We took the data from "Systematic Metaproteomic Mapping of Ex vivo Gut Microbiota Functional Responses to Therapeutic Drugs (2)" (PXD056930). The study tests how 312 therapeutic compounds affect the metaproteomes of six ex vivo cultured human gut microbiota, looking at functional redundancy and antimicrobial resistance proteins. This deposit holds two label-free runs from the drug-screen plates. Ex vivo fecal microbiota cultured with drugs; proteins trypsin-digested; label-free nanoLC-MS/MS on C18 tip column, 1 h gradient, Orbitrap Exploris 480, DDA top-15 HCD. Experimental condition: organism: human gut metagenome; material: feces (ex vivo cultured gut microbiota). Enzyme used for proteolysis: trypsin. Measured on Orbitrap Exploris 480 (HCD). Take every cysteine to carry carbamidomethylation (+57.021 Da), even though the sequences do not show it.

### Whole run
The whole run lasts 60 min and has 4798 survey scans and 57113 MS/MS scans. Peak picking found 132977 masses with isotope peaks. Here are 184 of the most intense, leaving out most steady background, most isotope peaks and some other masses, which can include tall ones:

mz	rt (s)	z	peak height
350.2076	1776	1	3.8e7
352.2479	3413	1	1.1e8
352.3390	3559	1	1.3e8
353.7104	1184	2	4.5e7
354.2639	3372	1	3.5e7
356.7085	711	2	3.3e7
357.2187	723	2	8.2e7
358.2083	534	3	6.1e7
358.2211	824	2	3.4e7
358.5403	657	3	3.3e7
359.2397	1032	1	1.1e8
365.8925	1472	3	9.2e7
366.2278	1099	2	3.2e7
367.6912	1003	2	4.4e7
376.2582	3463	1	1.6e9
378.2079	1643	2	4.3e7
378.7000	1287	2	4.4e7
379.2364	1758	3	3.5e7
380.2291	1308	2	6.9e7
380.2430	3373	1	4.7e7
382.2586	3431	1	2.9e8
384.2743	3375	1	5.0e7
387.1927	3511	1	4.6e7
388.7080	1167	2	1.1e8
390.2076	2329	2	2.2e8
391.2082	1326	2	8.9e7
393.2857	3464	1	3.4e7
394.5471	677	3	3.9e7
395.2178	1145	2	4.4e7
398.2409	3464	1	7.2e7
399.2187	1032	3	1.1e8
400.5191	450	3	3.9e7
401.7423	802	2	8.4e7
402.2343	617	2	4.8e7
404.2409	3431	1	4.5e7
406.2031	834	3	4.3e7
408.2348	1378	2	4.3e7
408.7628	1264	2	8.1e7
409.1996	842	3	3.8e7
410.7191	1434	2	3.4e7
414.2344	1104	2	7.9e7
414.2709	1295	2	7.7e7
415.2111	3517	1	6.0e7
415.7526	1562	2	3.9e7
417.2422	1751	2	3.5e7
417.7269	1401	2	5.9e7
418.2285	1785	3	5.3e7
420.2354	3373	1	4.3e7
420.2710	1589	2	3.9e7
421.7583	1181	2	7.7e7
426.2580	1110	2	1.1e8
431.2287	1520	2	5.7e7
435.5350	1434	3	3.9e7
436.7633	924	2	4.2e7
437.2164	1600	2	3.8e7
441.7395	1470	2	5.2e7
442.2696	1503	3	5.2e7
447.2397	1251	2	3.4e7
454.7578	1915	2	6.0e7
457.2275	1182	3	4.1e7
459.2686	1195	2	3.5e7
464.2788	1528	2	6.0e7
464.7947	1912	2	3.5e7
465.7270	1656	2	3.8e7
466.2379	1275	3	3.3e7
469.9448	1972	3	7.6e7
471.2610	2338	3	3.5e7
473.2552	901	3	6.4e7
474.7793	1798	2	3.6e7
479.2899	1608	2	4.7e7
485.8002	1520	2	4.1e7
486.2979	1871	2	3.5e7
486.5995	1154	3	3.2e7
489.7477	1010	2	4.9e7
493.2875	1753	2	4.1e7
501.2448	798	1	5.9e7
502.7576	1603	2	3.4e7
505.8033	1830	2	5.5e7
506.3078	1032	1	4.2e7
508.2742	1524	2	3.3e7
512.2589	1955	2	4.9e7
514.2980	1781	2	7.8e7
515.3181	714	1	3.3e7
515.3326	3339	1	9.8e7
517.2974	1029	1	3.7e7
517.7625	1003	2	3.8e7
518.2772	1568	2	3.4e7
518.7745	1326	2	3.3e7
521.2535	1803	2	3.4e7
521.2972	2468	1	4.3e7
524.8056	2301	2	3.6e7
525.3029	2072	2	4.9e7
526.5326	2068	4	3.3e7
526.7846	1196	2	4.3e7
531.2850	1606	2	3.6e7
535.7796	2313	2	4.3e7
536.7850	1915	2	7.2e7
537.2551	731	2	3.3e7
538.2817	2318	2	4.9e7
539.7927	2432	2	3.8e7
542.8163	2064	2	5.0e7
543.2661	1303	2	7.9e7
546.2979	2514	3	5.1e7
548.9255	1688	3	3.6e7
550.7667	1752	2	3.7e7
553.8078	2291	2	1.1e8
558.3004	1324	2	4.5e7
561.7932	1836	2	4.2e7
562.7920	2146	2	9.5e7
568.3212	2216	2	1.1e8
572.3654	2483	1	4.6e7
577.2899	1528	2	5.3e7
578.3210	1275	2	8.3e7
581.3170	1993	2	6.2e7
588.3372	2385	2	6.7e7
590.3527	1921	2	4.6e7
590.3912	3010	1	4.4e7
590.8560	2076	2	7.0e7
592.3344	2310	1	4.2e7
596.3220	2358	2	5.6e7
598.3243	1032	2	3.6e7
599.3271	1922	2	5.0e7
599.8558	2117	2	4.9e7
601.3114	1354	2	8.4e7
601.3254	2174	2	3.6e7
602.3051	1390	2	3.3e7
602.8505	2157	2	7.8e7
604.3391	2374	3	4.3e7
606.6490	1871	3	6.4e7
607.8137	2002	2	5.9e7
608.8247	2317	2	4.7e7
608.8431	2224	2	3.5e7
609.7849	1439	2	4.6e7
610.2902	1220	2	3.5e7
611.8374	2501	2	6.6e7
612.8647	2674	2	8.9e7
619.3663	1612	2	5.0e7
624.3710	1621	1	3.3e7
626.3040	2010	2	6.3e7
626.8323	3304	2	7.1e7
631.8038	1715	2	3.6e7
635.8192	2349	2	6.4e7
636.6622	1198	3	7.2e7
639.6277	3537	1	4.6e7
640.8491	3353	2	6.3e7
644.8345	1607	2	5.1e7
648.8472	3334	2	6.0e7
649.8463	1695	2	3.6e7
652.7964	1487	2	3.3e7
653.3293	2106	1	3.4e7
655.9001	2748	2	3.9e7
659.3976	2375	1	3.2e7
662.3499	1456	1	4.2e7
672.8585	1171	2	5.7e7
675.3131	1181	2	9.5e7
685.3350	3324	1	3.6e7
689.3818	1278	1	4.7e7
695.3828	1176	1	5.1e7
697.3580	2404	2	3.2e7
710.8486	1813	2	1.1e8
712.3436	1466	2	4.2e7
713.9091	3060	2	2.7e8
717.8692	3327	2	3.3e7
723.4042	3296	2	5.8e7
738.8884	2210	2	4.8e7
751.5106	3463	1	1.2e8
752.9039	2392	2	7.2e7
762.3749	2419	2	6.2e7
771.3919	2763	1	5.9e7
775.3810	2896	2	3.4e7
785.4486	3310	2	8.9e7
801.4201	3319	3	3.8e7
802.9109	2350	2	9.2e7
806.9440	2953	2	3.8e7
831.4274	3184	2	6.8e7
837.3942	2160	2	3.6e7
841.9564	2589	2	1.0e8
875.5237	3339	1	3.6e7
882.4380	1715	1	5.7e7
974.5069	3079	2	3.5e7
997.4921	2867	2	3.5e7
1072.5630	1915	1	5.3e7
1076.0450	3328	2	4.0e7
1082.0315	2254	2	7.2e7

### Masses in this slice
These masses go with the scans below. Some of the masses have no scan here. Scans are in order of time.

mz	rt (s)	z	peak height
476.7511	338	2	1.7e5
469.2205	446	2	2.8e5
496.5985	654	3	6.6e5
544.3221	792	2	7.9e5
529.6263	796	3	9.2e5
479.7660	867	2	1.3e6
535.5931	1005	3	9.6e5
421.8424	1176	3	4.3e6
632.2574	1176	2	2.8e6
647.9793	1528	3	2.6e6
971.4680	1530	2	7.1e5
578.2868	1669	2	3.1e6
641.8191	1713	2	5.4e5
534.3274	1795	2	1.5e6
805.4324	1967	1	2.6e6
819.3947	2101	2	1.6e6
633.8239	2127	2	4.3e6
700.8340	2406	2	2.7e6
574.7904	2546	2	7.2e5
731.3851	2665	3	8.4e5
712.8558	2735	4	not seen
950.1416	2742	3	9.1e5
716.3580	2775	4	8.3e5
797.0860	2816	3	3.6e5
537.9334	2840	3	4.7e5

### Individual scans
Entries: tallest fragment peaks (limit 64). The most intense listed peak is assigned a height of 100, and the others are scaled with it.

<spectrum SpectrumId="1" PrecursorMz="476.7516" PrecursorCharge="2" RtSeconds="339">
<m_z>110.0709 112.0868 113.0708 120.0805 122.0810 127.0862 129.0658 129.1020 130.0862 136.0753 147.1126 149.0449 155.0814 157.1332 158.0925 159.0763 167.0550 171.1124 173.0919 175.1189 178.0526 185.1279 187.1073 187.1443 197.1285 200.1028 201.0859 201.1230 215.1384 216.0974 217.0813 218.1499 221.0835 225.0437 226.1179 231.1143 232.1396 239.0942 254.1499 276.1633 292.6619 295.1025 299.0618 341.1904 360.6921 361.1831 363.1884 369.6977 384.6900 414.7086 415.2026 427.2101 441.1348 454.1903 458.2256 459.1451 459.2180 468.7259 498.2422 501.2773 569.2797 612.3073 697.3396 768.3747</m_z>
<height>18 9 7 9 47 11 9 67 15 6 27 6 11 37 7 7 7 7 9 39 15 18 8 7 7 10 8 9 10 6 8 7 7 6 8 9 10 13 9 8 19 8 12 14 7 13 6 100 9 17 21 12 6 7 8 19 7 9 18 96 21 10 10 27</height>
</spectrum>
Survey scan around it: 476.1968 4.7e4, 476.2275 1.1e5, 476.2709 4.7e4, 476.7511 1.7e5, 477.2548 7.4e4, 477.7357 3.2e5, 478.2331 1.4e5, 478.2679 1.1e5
Assignment: ALAQAHEGR - 99%
Matched peaks:
175.1189 y1
157.1332 a2
768.3747 y7
569.2797 y5
185.1279 b2
110.0709 immonium H
498.2422 y4
361.1831 y3
697.3396 y6
232.1396 y2
384.6900 y7++
112.0868 immonium R-NH3
158.0925 y1-NH3

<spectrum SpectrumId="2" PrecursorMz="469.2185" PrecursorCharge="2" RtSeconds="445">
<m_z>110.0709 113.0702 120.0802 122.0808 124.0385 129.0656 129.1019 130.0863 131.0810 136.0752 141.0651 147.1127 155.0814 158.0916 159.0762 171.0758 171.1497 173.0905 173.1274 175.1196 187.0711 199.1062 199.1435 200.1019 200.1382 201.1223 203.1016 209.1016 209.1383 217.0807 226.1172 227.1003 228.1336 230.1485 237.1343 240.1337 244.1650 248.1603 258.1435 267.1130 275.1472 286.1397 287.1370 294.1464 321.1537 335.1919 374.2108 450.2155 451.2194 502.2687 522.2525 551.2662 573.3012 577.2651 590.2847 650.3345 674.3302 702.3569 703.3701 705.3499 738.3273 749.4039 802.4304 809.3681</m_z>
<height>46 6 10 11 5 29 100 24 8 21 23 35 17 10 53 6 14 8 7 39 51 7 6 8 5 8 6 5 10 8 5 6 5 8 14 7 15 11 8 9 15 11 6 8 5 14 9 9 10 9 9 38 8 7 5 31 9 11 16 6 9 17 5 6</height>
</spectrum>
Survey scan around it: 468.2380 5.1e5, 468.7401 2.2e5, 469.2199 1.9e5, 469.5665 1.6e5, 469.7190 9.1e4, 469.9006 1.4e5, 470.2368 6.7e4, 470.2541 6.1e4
Assignment: GAASEVEM[+15.9949]K - 80% or something else - 20%
Matched peaks:
129.1019 y1-H2O
147.1127 y1
129.0656 b2
130.0863 y1-NH3
522.2525 y4
674.3302 y6-CH4SO
738.3273 y6
294.1464 y2
200.1019 b3
230.1485 y2-CH4SO
809.3681 y7
287.1370 b4

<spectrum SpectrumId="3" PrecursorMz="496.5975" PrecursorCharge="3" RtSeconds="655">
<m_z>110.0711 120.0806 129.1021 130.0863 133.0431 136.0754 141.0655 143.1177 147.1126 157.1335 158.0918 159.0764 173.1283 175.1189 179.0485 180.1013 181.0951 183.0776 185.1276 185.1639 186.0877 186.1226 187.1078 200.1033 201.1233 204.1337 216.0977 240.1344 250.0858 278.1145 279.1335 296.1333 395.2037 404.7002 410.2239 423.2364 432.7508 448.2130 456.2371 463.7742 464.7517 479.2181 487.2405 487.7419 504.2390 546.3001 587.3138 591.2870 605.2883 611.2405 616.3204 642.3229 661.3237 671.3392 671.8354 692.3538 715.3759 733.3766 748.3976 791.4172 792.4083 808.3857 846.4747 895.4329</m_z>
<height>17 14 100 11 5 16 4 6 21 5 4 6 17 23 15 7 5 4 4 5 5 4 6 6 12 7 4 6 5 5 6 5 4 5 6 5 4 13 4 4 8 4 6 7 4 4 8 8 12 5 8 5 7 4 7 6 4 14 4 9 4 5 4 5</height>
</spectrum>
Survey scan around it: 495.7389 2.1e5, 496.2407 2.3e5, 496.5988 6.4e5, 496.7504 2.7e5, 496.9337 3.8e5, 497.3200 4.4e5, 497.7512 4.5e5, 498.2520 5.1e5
Assignment: KQAQDAIKTEAER - 99%
Matched peaks:
175.1189 y1
733.3766 y6
120.0806 b2-H2O++
605.2883 y5
616.3204 y11++
671.8354 y12-NH3++
240.1344 b2-NH3
642.3229 b6
846.4747 y7
671.3392 y12-H2O++
158.0918 y1-NH3
504.2390 y4
715.3759 y6-H2O

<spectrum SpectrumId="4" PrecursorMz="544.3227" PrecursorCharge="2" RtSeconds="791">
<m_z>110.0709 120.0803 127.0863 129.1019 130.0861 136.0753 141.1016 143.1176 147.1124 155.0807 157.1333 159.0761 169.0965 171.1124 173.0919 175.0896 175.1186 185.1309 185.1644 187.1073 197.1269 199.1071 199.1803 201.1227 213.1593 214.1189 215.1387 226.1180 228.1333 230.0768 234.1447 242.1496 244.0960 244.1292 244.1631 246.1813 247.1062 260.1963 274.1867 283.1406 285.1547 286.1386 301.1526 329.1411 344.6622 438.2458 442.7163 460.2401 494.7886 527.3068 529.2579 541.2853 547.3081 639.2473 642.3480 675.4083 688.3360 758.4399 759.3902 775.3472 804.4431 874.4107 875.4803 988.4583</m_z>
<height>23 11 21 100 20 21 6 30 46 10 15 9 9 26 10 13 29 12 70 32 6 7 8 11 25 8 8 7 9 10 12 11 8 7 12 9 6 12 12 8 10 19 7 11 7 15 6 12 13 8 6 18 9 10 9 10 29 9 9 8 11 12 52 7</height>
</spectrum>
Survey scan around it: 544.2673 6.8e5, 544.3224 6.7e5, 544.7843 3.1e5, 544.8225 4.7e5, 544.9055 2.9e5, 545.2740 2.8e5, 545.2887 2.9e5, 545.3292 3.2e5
Assignment: VIAEKAELSK - 99%
Matched peaks:
129.1019 y1-H2O
185.1644 a2
875.4803 y8
147.1124 y1
213.1593 b2
130.0861 y1-NH3
438.2458 y8++
494.7886 y9++
234.1447 y2
804.4431 y7
675.4083 y6
547.3081 y5

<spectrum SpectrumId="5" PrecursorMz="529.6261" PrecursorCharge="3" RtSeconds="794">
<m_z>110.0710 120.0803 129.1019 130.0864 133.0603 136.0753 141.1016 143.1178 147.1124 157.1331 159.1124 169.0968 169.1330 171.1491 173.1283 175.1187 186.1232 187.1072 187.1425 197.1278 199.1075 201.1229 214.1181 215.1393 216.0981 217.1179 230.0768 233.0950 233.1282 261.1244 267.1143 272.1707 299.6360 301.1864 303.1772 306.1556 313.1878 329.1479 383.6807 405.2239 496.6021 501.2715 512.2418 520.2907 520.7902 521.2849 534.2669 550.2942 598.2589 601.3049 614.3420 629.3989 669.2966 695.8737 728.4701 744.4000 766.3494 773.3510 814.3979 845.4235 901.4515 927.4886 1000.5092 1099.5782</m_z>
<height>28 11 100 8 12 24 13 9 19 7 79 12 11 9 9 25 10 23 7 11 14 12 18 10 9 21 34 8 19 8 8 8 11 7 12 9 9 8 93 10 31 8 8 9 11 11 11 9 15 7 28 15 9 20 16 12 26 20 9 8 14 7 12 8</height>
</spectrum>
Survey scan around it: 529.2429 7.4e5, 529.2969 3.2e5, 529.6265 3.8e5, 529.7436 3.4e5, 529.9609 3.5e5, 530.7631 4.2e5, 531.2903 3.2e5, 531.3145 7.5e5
Assignment: VPYKVVKGDNNTPR - 99%
Matched peaks:
496.6021 y13+++
614.3420 y11++
175.1187 y1
136.0753 immonium Y
773.3510 y7
695.8737 y12++
901.4515 y8
1000.5092 y9
744.4000 y13++
197.1278 b2
169.1330 a2
550.2942 y10++
1099.5782 y10
272.1707 y2
601.3049 y5

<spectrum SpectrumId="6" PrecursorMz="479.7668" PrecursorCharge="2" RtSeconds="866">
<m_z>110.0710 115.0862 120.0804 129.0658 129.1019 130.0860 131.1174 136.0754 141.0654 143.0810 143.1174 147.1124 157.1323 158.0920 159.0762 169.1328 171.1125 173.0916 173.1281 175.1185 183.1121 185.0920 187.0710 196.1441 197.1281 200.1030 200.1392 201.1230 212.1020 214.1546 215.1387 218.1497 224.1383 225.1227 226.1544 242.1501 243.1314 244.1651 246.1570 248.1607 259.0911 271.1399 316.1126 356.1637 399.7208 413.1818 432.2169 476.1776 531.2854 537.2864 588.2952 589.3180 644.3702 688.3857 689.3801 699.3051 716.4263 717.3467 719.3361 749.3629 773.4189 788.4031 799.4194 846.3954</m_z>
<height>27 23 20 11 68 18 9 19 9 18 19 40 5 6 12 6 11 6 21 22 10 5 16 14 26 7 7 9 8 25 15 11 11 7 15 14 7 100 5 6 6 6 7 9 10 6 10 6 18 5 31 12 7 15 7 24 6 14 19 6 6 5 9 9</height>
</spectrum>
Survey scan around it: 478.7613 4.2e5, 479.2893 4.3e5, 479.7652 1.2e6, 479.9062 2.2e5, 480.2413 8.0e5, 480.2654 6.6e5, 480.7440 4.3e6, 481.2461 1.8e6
Assignment: AAQVEEIAK - 99%
Matched peaks:
129.1019 y1-H2O
147.1124 y1
115.0862 a2
143.0810 b2
130.0860 y1-NH3
688.3857 y6
589.3180 y5
218.1497 y2
399.7208 y7-H2O++
201.1230 y2-NH3
799.4194 y7-NH3
200.1392 y2-H2O
271.1399 b3

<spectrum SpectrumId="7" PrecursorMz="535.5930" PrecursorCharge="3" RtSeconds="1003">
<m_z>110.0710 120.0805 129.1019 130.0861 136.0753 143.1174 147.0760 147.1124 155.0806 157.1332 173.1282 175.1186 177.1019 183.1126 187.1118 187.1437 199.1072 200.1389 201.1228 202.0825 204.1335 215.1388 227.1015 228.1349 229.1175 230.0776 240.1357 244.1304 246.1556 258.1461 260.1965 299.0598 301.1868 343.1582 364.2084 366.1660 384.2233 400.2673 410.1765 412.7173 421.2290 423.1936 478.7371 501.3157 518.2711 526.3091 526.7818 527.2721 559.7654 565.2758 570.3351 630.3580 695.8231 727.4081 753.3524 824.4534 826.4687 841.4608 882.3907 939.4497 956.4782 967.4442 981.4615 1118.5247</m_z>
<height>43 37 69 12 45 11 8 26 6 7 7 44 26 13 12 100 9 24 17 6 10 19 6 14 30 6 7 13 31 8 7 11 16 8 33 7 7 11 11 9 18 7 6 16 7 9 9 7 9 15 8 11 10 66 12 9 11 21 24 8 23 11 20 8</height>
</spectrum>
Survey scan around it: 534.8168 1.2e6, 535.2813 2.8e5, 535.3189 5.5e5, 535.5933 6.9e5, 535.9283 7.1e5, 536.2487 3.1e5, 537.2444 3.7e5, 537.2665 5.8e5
Assignment: TINSAHVEYQTDAR - 99%
Matched peaks:
187.1437 a2
136.0753 immonium Y
175.1186 y1
110.0710 immonium H
246.1556 y2
882.3907 y7
981.4615 y8
215.1388 b2
301.1868 a3
753.3524 y6
410.1765 int. NSAH
695.8231 y12++
559.7654 y9++
1118.5247 y9

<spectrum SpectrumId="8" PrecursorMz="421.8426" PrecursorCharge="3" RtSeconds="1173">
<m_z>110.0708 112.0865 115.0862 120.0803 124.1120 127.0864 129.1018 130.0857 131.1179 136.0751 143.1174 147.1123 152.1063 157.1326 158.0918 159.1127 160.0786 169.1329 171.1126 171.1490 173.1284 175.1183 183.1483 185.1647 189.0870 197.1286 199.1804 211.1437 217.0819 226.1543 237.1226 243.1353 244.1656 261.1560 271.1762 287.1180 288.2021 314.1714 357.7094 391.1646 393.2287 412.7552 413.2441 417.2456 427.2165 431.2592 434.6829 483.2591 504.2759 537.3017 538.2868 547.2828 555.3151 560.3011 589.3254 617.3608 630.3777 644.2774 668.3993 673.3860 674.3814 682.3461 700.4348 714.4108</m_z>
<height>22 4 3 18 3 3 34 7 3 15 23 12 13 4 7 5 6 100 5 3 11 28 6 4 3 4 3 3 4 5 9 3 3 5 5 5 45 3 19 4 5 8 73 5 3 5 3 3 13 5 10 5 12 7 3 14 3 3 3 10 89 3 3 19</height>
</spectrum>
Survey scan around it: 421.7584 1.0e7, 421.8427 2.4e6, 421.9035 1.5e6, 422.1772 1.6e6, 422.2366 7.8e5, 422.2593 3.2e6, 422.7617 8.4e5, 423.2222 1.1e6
Assignment: MTYSHEVEHM - 60% or something else - 40%
Matched peaks:
110.0708 immonium H
136.0751 immonium Y
287.1180 y2
391.1646 y6++
644.2774 y5
434.6829 y7++

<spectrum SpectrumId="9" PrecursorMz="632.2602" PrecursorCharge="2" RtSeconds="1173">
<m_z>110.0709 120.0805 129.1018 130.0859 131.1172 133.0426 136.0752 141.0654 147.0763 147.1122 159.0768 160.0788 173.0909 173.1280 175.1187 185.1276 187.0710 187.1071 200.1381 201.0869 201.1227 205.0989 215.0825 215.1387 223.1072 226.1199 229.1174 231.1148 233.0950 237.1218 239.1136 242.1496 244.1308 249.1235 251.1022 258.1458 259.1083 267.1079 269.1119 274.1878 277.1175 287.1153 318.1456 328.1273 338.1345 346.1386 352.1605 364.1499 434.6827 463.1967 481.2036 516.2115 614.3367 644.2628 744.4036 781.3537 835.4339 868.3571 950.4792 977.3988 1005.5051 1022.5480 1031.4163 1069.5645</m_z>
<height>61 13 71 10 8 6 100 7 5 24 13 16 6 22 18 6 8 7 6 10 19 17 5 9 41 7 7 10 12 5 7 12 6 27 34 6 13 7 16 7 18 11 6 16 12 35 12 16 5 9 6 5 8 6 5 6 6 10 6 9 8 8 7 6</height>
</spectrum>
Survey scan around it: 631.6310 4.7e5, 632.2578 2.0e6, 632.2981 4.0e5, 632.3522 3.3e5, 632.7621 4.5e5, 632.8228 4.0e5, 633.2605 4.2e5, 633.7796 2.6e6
Assignment: MTYSHEVEHM - 30% or something else - 70%
Matched peaks:
136.0752 immonium Y
110.0709 immonium H
205.0989 a2
233.0950 b2
287.1153 y2
868.3571 y7
977.3988 b8
1031.4163 y8
644.2628 y5
516.2115 y8++
215.0825 b2-H2O
434.6827 y7++

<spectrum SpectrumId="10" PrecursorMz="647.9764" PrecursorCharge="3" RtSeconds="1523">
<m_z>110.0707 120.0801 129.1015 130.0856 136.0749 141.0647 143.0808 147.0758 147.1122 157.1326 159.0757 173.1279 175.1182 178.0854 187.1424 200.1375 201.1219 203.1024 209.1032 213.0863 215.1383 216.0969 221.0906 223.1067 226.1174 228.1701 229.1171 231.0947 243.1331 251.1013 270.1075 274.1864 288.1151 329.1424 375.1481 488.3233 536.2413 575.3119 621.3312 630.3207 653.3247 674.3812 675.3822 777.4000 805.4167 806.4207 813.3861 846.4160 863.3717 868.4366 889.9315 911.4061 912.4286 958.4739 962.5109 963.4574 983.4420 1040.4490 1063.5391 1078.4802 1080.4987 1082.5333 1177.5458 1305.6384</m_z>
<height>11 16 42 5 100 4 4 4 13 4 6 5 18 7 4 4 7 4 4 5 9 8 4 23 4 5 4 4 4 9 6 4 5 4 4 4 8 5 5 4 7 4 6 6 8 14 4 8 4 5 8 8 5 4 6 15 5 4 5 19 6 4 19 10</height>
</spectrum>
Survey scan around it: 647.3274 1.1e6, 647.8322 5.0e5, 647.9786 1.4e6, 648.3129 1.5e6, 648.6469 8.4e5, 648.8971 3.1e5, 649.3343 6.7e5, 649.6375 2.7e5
Assignment: YSGTEVKVDGEECTIVR - 99%
Matched peaks:
136.0749 immonium Y
223.1067 a2
1078.4802 y9
1177.5458 y10
175.1182 y1
963.4574 y8
1305.6384 y11
215.1383 int. TI
251.1013 b2
889.9315 y16++
846.4160 y15++
201.1219 int. EV-CO
653.3247 y11++
159.0757 int. GT
777.4000 y6
213.0863 int. TE-H2O
228.1701 int. VK
229.1171 int. EV
231.0947 int. TE
488.3233 y4
203.1024 int. TE-CO
375.1481 int. SGTE
187.1424 int. TI-CO
141.0647 int. GT-H2O
274.1864 y2

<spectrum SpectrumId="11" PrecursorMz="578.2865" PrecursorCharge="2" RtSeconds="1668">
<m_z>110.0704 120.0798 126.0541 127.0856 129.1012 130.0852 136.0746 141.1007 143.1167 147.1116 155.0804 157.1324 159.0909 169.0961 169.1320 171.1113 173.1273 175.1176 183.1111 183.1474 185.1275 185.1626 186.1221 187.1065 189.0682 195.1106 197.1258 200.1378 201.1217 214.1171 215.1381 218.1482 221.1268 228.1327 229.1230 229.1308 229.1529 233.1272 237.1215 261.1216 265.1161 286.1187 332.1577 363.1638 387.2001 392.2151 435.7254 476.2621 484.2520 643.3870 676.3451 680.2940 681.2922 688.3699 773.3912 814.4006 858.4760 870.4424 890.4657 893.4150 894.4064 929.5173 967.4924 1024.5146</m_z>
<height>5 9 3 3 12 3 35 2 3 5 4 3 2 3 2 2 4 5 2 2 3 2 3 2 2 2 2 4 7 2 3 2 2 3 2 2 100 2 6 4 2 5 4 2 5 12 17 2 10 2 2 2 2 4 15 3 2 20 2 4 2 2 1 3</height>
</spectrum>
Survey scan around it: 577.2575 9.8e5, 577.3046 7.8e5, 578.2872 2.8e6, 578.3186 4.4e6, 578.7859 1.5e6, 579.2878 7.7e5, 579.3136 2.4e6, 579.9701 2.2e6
Assignment: MGPPPAEGMLR - 99%
Matched peaks:
870.4424 y8
435.7254 y8++
773.3912 y7
484.2520 y9++
175.1176 y1
387.2001 y7++
286.1187 b3
1024.5146 y10
476.2621 y4
680.2940 b7
189.0682 b2
676.3451 y6
967.4924 y9

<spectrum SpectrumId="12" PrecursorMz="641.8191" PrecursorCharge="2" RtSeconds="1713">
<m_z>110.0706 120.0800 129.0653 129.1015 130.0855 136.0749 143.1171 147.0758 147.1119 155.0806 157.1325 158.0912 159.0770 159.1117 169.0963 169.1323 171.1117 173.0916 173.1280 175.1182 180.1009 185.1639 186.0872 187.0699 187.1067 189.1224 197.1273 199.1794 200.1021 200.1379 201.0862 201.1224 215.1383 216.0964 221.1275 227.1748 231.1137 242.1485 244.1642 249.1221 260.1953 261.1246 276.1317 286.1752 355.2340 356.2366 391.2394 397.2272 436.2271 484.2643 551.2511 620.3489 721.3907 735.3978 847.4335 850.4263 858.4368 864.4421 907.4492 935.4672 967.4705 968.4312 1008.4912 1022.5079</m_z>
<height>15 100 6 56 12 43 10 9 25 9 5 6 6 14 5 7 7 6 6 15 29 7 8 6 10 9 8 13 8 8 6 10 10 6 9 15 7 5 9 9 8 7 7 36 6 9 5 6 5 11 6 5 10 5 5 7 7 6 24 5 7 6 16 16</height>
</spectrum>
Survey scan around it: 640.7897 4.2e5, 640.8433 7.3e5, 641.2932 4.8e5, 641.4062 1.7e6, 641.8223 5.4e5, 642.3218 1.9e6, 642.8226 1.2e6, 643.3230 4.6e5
Assignment: IM[+15.9949]SAEAAAEFVK - 90%
Matched peaks:
120.0800 immonium F
129.1015 y1-H2O
147.1119 y1
1022.5079 y10
130.0855 y1-NH3
197.1273 b2-CH4SO
261.1246 b2
864.4421 y8
935.4672 y9
735.3978 y7

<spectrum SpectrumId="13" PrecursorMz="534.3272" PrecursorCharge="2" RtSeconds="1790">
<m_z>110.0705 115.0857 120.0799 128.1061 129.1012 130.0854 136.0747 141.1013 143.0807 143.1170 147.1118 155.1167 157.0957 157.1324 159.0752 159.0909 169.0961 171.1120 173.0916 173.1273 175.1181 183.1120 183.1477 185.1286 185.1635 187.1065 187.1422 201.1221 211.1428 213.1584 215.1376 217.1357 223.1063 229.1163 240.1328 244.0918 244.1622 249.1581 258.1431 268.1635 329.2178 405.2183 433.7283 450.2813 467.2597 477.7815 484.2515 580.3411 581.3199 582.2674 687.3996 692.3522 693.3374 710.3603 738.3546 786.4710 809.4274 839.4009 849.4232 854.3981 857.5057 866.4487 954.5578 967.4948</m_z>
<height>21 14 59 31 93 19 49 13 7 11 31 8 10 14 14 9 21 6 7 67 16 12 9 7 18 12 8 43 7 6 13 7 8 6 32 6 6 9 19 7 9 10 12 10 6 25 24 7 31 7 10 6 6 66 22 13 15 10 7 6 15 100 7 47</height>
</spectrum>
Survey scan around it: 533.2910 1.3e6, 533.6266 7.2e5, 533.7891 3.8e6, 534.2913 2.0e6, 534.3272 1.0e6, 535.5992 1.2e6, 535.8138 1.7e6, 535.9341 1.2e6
Assignment: IPAVQAIVEK - 90%
Matched peaks:
129.1012 y1-H2O
147.1118 y1
477.7815 y9++
258.1431 y2-H2O
130.0854 y1-NH3
857.5057 y8
786.4710 y7
687.3996 y6
183.1477 a2
954.5578 y9
211.1428 b2
580.3411 b6

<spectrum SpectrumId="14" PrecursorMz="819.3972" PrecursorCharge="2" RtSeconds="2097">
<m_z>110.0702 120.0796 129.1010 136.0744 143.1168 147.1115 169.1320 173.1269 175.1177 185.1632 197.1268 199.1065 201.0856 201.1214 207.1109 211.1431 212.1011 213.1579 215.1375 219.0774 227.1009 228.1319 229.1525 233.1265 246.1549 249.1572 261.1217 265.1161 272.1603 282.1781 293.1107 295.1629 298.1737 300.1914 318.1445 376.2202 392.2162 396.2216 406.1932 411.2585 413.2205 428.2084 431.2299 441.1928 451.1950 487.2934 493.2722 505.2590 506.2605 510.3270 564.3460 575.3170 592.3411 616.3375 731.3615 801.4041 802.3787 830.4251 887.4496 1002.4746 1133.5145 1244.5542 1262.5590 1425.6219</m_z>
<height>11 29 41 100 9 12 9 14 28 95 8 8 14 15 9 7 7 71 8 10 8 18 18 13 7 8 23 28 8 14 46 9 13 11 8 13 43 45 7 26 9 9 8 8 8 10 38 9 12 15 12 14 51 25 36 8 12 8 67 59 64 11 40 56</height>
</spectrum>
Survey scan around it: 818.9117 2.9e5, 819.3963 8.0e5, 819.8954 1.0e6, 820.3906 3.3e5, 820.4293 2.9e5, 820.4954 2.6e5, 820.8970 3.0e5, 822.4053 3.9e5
Assignment: VLYEMDGVDEQLAR - 99%
Matched peaks:
136.0744 immonium Y
185.1632 a2
213.1579 b2
887.4496 y8
1133.5145 y10
1002.4746 y9
1425.6219 y12
293.1107 int. YE
1262.5590 y11
731.3615 y6
265.1161 int. YE-CO
175.1177 y1
616.3375 y5
376.2202 b3
1244.5542 y11-H2O
487.2934 y4
505.2590 b4
830.4251 y7
406.1932 int. LYE
246.1549 y2

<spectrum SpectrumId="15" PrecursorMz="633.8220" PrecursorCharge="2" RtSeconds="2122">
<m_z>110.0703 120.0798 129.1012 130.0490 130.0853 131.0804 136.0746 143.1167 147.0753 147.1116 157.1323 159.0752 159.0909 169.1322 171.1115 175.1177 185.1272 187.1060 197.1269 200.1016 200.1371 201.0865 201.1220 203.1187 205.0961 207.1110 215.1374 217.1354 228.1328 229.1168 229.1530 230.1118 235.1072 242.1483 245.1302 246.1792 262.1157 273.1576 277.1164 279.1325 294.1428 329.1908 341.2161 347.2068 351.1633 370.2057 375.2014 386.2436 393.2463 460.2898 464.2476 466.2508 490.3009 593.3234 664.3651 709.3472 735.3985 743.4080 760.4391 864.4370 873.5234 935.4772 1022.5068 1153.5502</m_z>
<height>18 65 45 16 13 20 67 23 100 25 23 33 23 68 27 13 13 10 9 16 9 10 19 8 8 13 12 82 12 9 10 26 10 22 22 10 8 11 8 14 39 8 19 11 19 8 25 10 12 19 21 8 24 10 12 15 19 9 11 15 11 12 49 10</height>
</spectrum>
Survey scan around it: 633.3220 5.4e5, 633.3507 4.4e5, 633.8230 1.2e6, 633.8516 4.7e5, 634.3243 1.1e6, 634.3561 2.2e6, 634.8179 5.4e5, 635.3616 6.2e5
Compared with scan 12, the neutral mass is about 15.99 Da lighter. Shared peaks include that scan's y1, y7, y8, y9 and y10. Shifted by that mass: that scan's b2 to 245.1302.
Assignment: IMSAEAAAEFVK - 99%
Matched peaks:
217.1354 a2
120.0798 immonium F
1022.5068 y10
129.1012 y1-H2O
147.1116 y1
245.1302 b2
735.3985 y7
864.4370 y8
130.0853 y1-NH3
935.4772 y9
664.3651 y6
393.2463 y3
229.1530 y2-NH3
246.1792 y2
1153.5502 y11
593.3234 y5

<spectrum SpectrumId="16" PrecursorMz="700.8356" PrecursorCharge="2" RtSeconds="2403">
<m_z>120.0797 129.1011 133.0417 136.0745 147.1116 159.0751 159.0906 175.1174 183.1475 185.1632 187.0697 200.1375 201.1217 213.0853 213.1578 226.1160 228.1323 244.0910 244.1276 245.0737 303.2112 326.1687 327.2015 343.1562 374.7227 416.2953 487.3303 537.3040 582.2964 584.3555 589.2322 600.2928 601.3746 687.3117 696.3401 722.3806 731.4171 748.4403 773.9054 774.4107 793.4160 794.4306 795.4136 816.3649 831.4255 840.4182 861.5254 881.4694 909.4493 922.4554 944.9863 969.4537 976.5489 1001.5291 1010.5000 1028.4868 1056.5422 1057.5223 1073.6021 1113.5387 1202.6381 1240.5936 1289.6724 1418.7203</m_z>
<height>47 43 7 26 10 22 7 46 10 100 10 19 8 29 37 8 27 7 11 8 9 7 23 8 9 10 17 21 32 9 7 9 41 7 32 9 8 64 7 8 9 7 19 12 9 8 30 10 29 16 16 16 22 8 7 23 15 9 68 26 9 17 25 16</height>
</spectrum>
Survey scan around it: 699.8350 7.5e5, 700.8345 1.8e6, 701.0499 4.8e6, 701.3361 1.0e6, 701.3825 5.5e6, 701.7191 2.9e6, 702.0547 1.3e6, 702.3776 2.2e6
Assignment: TGEGFNVNPFYR - 99%
Matched peaks:
120.0797 immonium F
175.1174 y1
582.2964 y4
696.3401 y5
909.4493 y7
1113.5387 y9
136.0745 immonium Y
159.0751 b2
795.4136 y6
244.0910 int. GEG

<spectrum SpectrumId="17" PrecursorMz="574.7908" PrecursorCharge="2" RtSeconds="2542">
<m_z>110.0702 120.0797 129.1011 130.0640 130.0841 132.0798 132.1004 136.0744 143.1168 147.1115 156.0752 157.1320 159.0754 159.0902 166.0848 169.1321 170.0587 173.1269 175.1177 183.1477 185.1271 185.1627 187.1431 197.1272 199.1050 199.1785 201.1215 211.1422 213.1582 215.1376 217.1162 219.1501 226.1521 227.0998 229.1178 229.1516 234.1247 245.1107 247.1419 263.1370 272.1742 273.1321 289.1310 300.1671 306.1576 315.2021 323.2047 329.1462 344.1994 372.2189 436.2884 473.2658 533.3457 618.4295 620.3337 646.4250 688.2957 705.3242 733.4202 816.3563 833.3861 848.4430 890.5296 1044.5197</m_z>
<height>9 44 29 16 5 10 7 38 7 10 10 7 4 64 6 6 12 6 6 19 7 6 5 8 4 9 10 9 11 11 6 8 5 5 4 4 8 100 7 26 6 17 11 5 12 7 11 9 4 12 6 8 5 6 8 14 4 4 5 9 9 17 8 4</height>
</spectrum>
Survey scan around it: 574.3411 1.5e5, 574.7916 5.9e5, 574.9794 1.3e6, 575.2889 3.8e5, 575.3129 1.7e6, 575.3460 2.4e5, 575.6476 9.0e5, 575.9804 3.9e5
Assignment: NWDLFTGPAK - 98%
Matched peaks:
159.0902 immonium W
120.0797 immonium F
129.1011 y1-H2O
848.4430 y8
273.1321 a2
372.2189 y4
147.1115 y1
201.1215 y2-NH3
816.3563 b7-H2O
473.2658 y5
620.3337 y6
315.2021 y3
733.4202 y7
130.0841 y1-NH3

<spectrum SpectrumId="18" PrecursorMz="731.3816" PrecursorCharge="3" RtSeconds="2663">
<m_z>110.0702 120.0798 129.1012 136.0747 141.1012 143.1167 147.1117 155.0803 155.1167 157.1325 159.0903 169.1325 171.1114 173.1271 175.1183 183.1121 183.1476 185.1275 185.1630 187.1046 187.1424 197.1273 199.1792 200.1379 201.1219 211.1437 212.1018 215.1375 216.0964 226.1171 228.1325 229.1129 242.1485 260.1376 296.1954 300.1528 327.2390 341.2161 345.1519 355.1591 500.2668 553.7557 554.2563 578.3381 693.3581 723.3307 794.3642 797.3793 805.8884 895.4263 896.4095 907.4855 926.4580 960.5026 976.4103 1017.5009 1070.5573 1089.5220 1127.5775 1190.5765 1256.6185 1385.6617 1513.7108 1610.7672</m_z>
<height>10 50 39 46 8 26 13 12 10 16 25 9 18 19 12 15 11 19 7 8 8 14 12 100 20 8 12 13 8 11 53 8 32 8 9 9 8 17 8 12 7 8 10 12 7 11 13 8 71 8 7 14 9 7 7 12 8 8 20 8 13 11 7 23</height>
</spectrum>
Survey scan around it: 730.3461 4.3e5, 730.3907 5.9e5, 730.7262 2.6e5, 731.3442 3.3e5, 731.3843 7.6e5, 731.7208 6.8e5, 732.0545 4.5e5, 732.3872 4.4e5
Assignment: NIIAGLPGAEEGYTLDQFRK - 99%
Matched peaks:
200.1379 a2
805.8884 y14++
228.1325 b2
120.0798 immonium F
136.0747 immonium Y
129.1012 y1-H2O
242.1485 int. IAG
143.1167 int. GL-CO
1610.7672 y14
1127.5775 y9
185.1275 int. IA
171.1114 int. GL
341.2161 b3
157.1325 int. IA-CO
197.1273 int. TL-H2O
907.4855 y7
215.1375 int. TL
1256.6185 y10
147.1117 y1
355.1591 int. PGAE
578.3381 y4
155.0803 int. PG
226.1171 int. PGA
1385.6617 y11
183.1476 int. LP-CO
926.4580 y17++
1070.5573 y8
211.1437 int. LP
797.3793 y14-NH3++
187.1424 int. TL-CO
693.3581 y5
1513.7108 y13

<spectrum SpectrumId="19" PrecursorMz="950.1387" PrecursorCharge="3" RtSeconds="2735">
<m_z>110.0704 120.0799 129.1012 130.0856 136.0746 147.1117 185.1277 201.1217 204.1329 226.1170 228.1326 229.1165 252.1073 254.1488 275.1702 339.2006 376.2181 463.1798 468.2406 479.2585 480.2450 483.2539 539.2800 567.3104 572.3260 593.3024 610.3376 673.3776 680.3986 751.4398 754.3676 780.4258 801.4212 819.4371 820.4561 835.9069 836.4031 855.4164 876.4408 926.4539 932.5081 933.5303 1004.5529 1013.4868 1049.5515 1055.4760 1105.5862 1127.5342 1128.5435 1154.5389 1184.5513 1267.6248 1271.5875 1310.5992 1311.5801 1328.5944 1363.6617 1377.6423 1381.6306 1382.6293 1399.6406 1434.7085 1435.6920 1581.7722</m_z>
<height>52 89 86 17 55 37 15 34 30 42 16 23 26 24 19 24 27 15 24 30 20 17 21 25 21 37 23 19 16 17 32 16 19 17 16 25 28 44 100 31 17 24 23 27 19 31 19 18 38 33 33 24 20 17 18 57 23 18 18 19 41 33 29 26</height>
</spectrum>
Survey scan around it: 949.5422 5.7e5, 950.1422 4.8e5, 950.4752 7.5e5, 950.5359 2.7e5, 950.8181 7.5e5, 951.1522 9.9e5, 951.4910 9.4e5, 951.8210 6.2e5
Assignment: EVLHNPSYDVLFAEETKPGLEGFEK - 98%
Matched peaks:
876.4408 y8
120.0799 immonium F
129.1012 y1-H2O
136.0746 immonium Y
110.0704 immonium H
1128.5435 y20++
147.1117 y1
593.3024 b5
201.1217 a2
1154.5389 b10
1434.7085 y13
1055.4760 b9
479.2585 b4
836.4031 y22+++
1581.7722 y14
252.1073 int. HN
1267.6248 b11
229.1165 b2
1363.6617 y12
480.2450 y4
1105.5862 y10
130.0856 y1-NH3
463.1798 int. PSYD

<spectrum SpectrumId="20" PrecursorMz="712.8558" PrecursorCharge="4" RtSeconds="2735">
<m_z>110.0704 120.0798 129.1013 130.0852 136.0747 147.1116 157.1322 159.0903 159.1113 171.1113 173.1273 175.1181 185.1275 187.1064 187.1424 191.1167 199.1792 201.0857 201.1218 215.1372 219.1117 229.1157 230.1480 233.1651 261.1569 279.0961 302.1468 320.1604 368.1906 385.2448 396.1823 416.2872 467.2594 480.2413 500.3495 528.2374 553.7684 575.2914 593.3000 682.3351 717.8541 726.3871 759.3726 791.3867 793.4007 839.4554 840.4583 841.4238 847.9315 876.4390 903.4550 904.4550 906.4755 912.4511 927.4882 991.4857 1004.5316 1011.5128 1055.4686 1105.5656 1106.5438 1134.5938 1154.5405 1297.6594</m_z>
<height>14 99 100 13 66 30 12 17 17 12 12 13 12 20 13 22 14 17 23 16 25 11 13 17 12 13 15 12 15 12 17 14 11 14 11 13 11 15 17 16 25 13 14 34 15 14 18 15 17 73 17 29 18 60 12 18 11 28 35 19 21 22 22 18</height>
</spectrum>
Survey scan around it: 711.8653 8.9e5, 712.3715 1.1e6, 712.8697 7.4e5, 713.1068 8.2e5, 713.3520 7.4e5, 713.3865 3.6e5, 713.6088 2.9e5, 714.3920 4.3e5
Same neutral mass as scan 19, at another charge and at about the same time. Shared peaks include that scan's b2, b5, b9, b10, y1, y4 and y8.
Assignment: EVLHNPSYDVLFAEETKPGLEGFEK - 90%
Matched peaks:
129.1013 y1-H2O
120.0798 immonium F
876.4390 y8
136.0747 immonium Y
1055.4686 b9
791.3867 y14++
147.1116 y1
717.8541 y13++
219.1117 int. FA
201.1218 a2
191.1167 int. FA-CO
1154.5405 b10
847.9315 y15++
233.1651 int. LF-CO
201.0857 int. AE
593.3000 b5
682.3351 y12++
575.2914 b5-H2O
759.3726 b7-H2O
110.0704 immonium H
480.2413 y4
130.0852 y1-NH3
279.0961 int. YD
528.2374 b9++
230.1480 int. TK
261.1569 int. LF
171.1113 int. GL
1004.5316 y9
229.1157 b2

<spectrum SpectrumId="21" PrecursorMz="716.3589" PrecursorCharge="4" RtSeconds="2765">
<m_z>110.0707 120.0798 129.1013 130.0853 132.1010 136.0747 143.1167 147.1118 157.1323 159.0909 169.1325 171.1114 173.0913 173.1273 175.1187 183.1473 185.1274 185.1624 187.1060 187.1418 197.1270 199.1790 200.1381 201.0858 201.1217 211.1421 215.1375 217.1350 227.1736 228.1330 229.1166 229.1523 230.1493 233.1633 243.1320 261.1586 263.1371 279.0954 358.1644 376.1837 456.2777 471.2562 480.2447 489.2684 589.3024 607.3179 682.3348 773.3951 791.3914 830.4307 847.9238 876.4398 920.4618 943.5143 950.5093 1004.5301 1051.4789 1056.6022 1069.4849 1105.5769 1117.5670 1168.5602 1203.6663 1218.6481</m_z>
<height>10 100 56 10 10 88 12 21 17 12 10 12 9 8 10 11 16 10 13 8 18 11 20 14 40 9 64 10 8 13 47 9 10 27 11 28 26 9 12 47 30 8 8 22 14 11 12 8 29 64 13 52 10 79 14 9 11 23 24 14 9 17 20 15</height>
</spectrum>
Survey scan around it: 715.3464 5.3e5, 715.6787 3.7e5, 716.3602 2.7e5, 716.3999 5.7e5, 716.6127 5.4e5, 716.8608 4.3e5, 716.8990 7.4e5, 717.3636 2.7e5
Assignment: E[+14.0157]VLHNPSYDVLFAEETKPGLEGFEK - 30% or something else - 70%
Matched peaks:
120.0798 immonium F
136.0747 immonium Y
215.1375 a2
129.1013 y1-H2O
876.4398 y8
791.3914 b7
1069.4849 b9
147.1118 y1
1168.5602 b10
589.3024 b5-H2O
1105.5769 y10
847.9238 y15++
682.3348 y12++
243.1320 b2
1051.4789 b9-H2O
607.3179 b5
110.0707 immonium H
130.0853 y1-NH3
1004.5301 y9
480.2447 y4
773.3951 b7-H2O

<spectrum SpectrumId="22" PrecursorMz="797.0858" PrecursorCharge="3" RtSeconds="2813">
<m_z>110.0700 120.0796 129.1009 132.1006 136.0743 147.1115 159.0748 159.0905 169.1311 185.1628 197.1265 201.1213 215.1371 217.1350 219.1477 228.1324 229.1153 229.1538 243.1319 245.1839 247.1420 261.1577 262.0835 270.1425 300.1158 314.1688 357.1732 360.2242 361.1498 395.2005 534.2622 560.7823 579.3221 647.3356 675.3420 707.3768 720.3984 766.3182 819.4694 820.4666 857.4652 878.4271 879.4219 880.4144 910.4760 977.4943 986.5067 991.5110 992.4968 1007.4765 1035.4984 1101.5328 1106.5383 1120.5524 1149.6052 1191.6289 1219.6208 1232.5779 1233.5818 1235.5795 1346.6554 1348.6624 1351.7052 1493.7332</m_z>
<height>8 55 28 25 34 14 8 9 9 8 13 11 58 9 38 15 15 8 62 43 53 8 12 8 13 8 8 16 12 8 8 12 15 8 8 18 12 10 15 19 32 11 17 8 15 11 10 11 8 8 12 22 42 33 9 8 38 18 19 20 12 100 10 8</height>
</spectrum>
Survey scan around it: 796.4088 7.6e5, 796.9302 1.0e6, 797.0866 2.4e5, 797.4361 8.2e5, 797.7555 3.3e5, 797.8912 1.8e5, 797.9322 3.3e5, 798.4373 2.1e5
Assignment: GGPSTGLPTKSEQTDLLQALYGR - 90%
Matched peaks:
136.0743 immonium Y
820.4666 y7
707.3768 y6
910.4760 y16++
579.3221 y5
986.5067 y18-H2O++
1149.6052 y10
1493.7332 y13
395.2005 y3

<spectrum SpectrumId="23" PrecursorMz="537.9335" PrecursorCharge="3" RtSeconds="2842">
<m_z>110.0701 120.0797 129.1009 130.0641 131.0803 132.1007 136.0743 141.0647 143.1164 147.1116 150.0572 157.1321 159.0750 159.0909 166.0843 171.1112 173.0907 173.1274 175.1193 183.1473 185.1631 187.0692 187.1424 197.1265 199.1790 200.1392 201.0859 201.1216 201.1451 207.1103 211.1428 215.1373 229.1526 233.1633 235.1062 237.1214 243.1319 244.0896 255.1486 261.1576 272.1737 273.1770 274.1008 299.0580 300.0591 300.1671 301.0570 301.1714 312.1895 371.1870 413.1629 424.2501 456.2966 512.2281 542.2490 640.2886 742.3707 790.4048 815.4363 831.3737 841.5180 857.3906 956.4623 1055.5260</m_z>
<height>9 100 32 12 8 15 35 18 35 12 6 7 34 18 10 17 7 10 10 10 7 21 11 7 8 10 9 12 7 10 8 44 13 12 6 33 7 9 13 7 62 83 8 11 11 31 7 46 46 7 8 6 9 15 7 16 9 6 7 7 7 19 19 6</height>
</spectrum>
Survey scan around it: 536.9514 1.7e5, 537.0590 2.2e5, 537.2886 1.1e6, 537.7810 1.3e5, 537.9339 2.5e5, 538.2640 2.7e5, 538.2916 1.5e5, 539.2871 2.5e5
Assignment: GEGIEAVVDSIEEHK - 90%
Matched peaks:
159.0750 a2
129.1009 y1-H2O
187.0692 b2
956.4623 y8
857.3906 y7
147.1116 y1
207.1103 y3++
244.0896 b3
742.3707 y6
110.0701 immonium H
542.2490 y4
1055.5260 y9

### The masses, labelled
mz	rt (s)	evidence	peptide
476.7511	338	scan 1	ALAQAHEGR
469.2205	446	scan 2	GAASEVEM[+15.9949]K (uncertain)
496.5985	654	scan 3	KQAQDAIKTEAER
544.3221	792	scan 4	VIAEKAELSK
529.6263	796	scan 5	VPYKVVKGDNNTPR
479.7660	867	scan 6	AAQVEEIAK
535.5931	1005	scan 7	TINSAHVEYQTDAR
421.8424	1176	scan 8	MTYSHEVEHM (uncertain)
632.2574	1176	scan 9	MTYSHEVEHM (only a guess)
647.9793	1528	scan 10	YSGTEVKVDGEECTIVR
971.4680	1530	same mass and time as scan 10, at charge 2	YSGTEVKVDGEECTIVR
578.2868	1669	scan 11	MGPPPAEGMLR
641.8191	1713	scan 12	IM[+15.9949]SAEAAAEFVK
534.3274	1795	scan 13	IPAVQAIVEK
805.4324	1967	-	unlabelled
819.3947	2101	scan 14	VLYEMDGVDEQLAR
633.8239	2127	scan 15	IMSAEAAAEFVK
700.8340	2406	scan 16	TGEGFNVNPFYR
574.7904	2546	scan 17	NWDLFTGPAK
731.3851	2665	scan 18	NIIAGLPGAEEGYTLDQFRK
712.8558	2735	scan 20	EVLHNPSYDVLFAEETKPGLEGFEK
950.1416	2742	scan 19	EVLHNPSYDVLFAEETKPGLEGFEK
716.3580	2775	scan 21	E[+14.0157]VLHNPSYDVLFAEETKPGLEGFEK (only a guess)
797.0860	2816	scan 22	GGPSTGLPTKSEQTDLLQALYGR
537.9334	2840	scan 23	GEGIEAVVDSIEEHK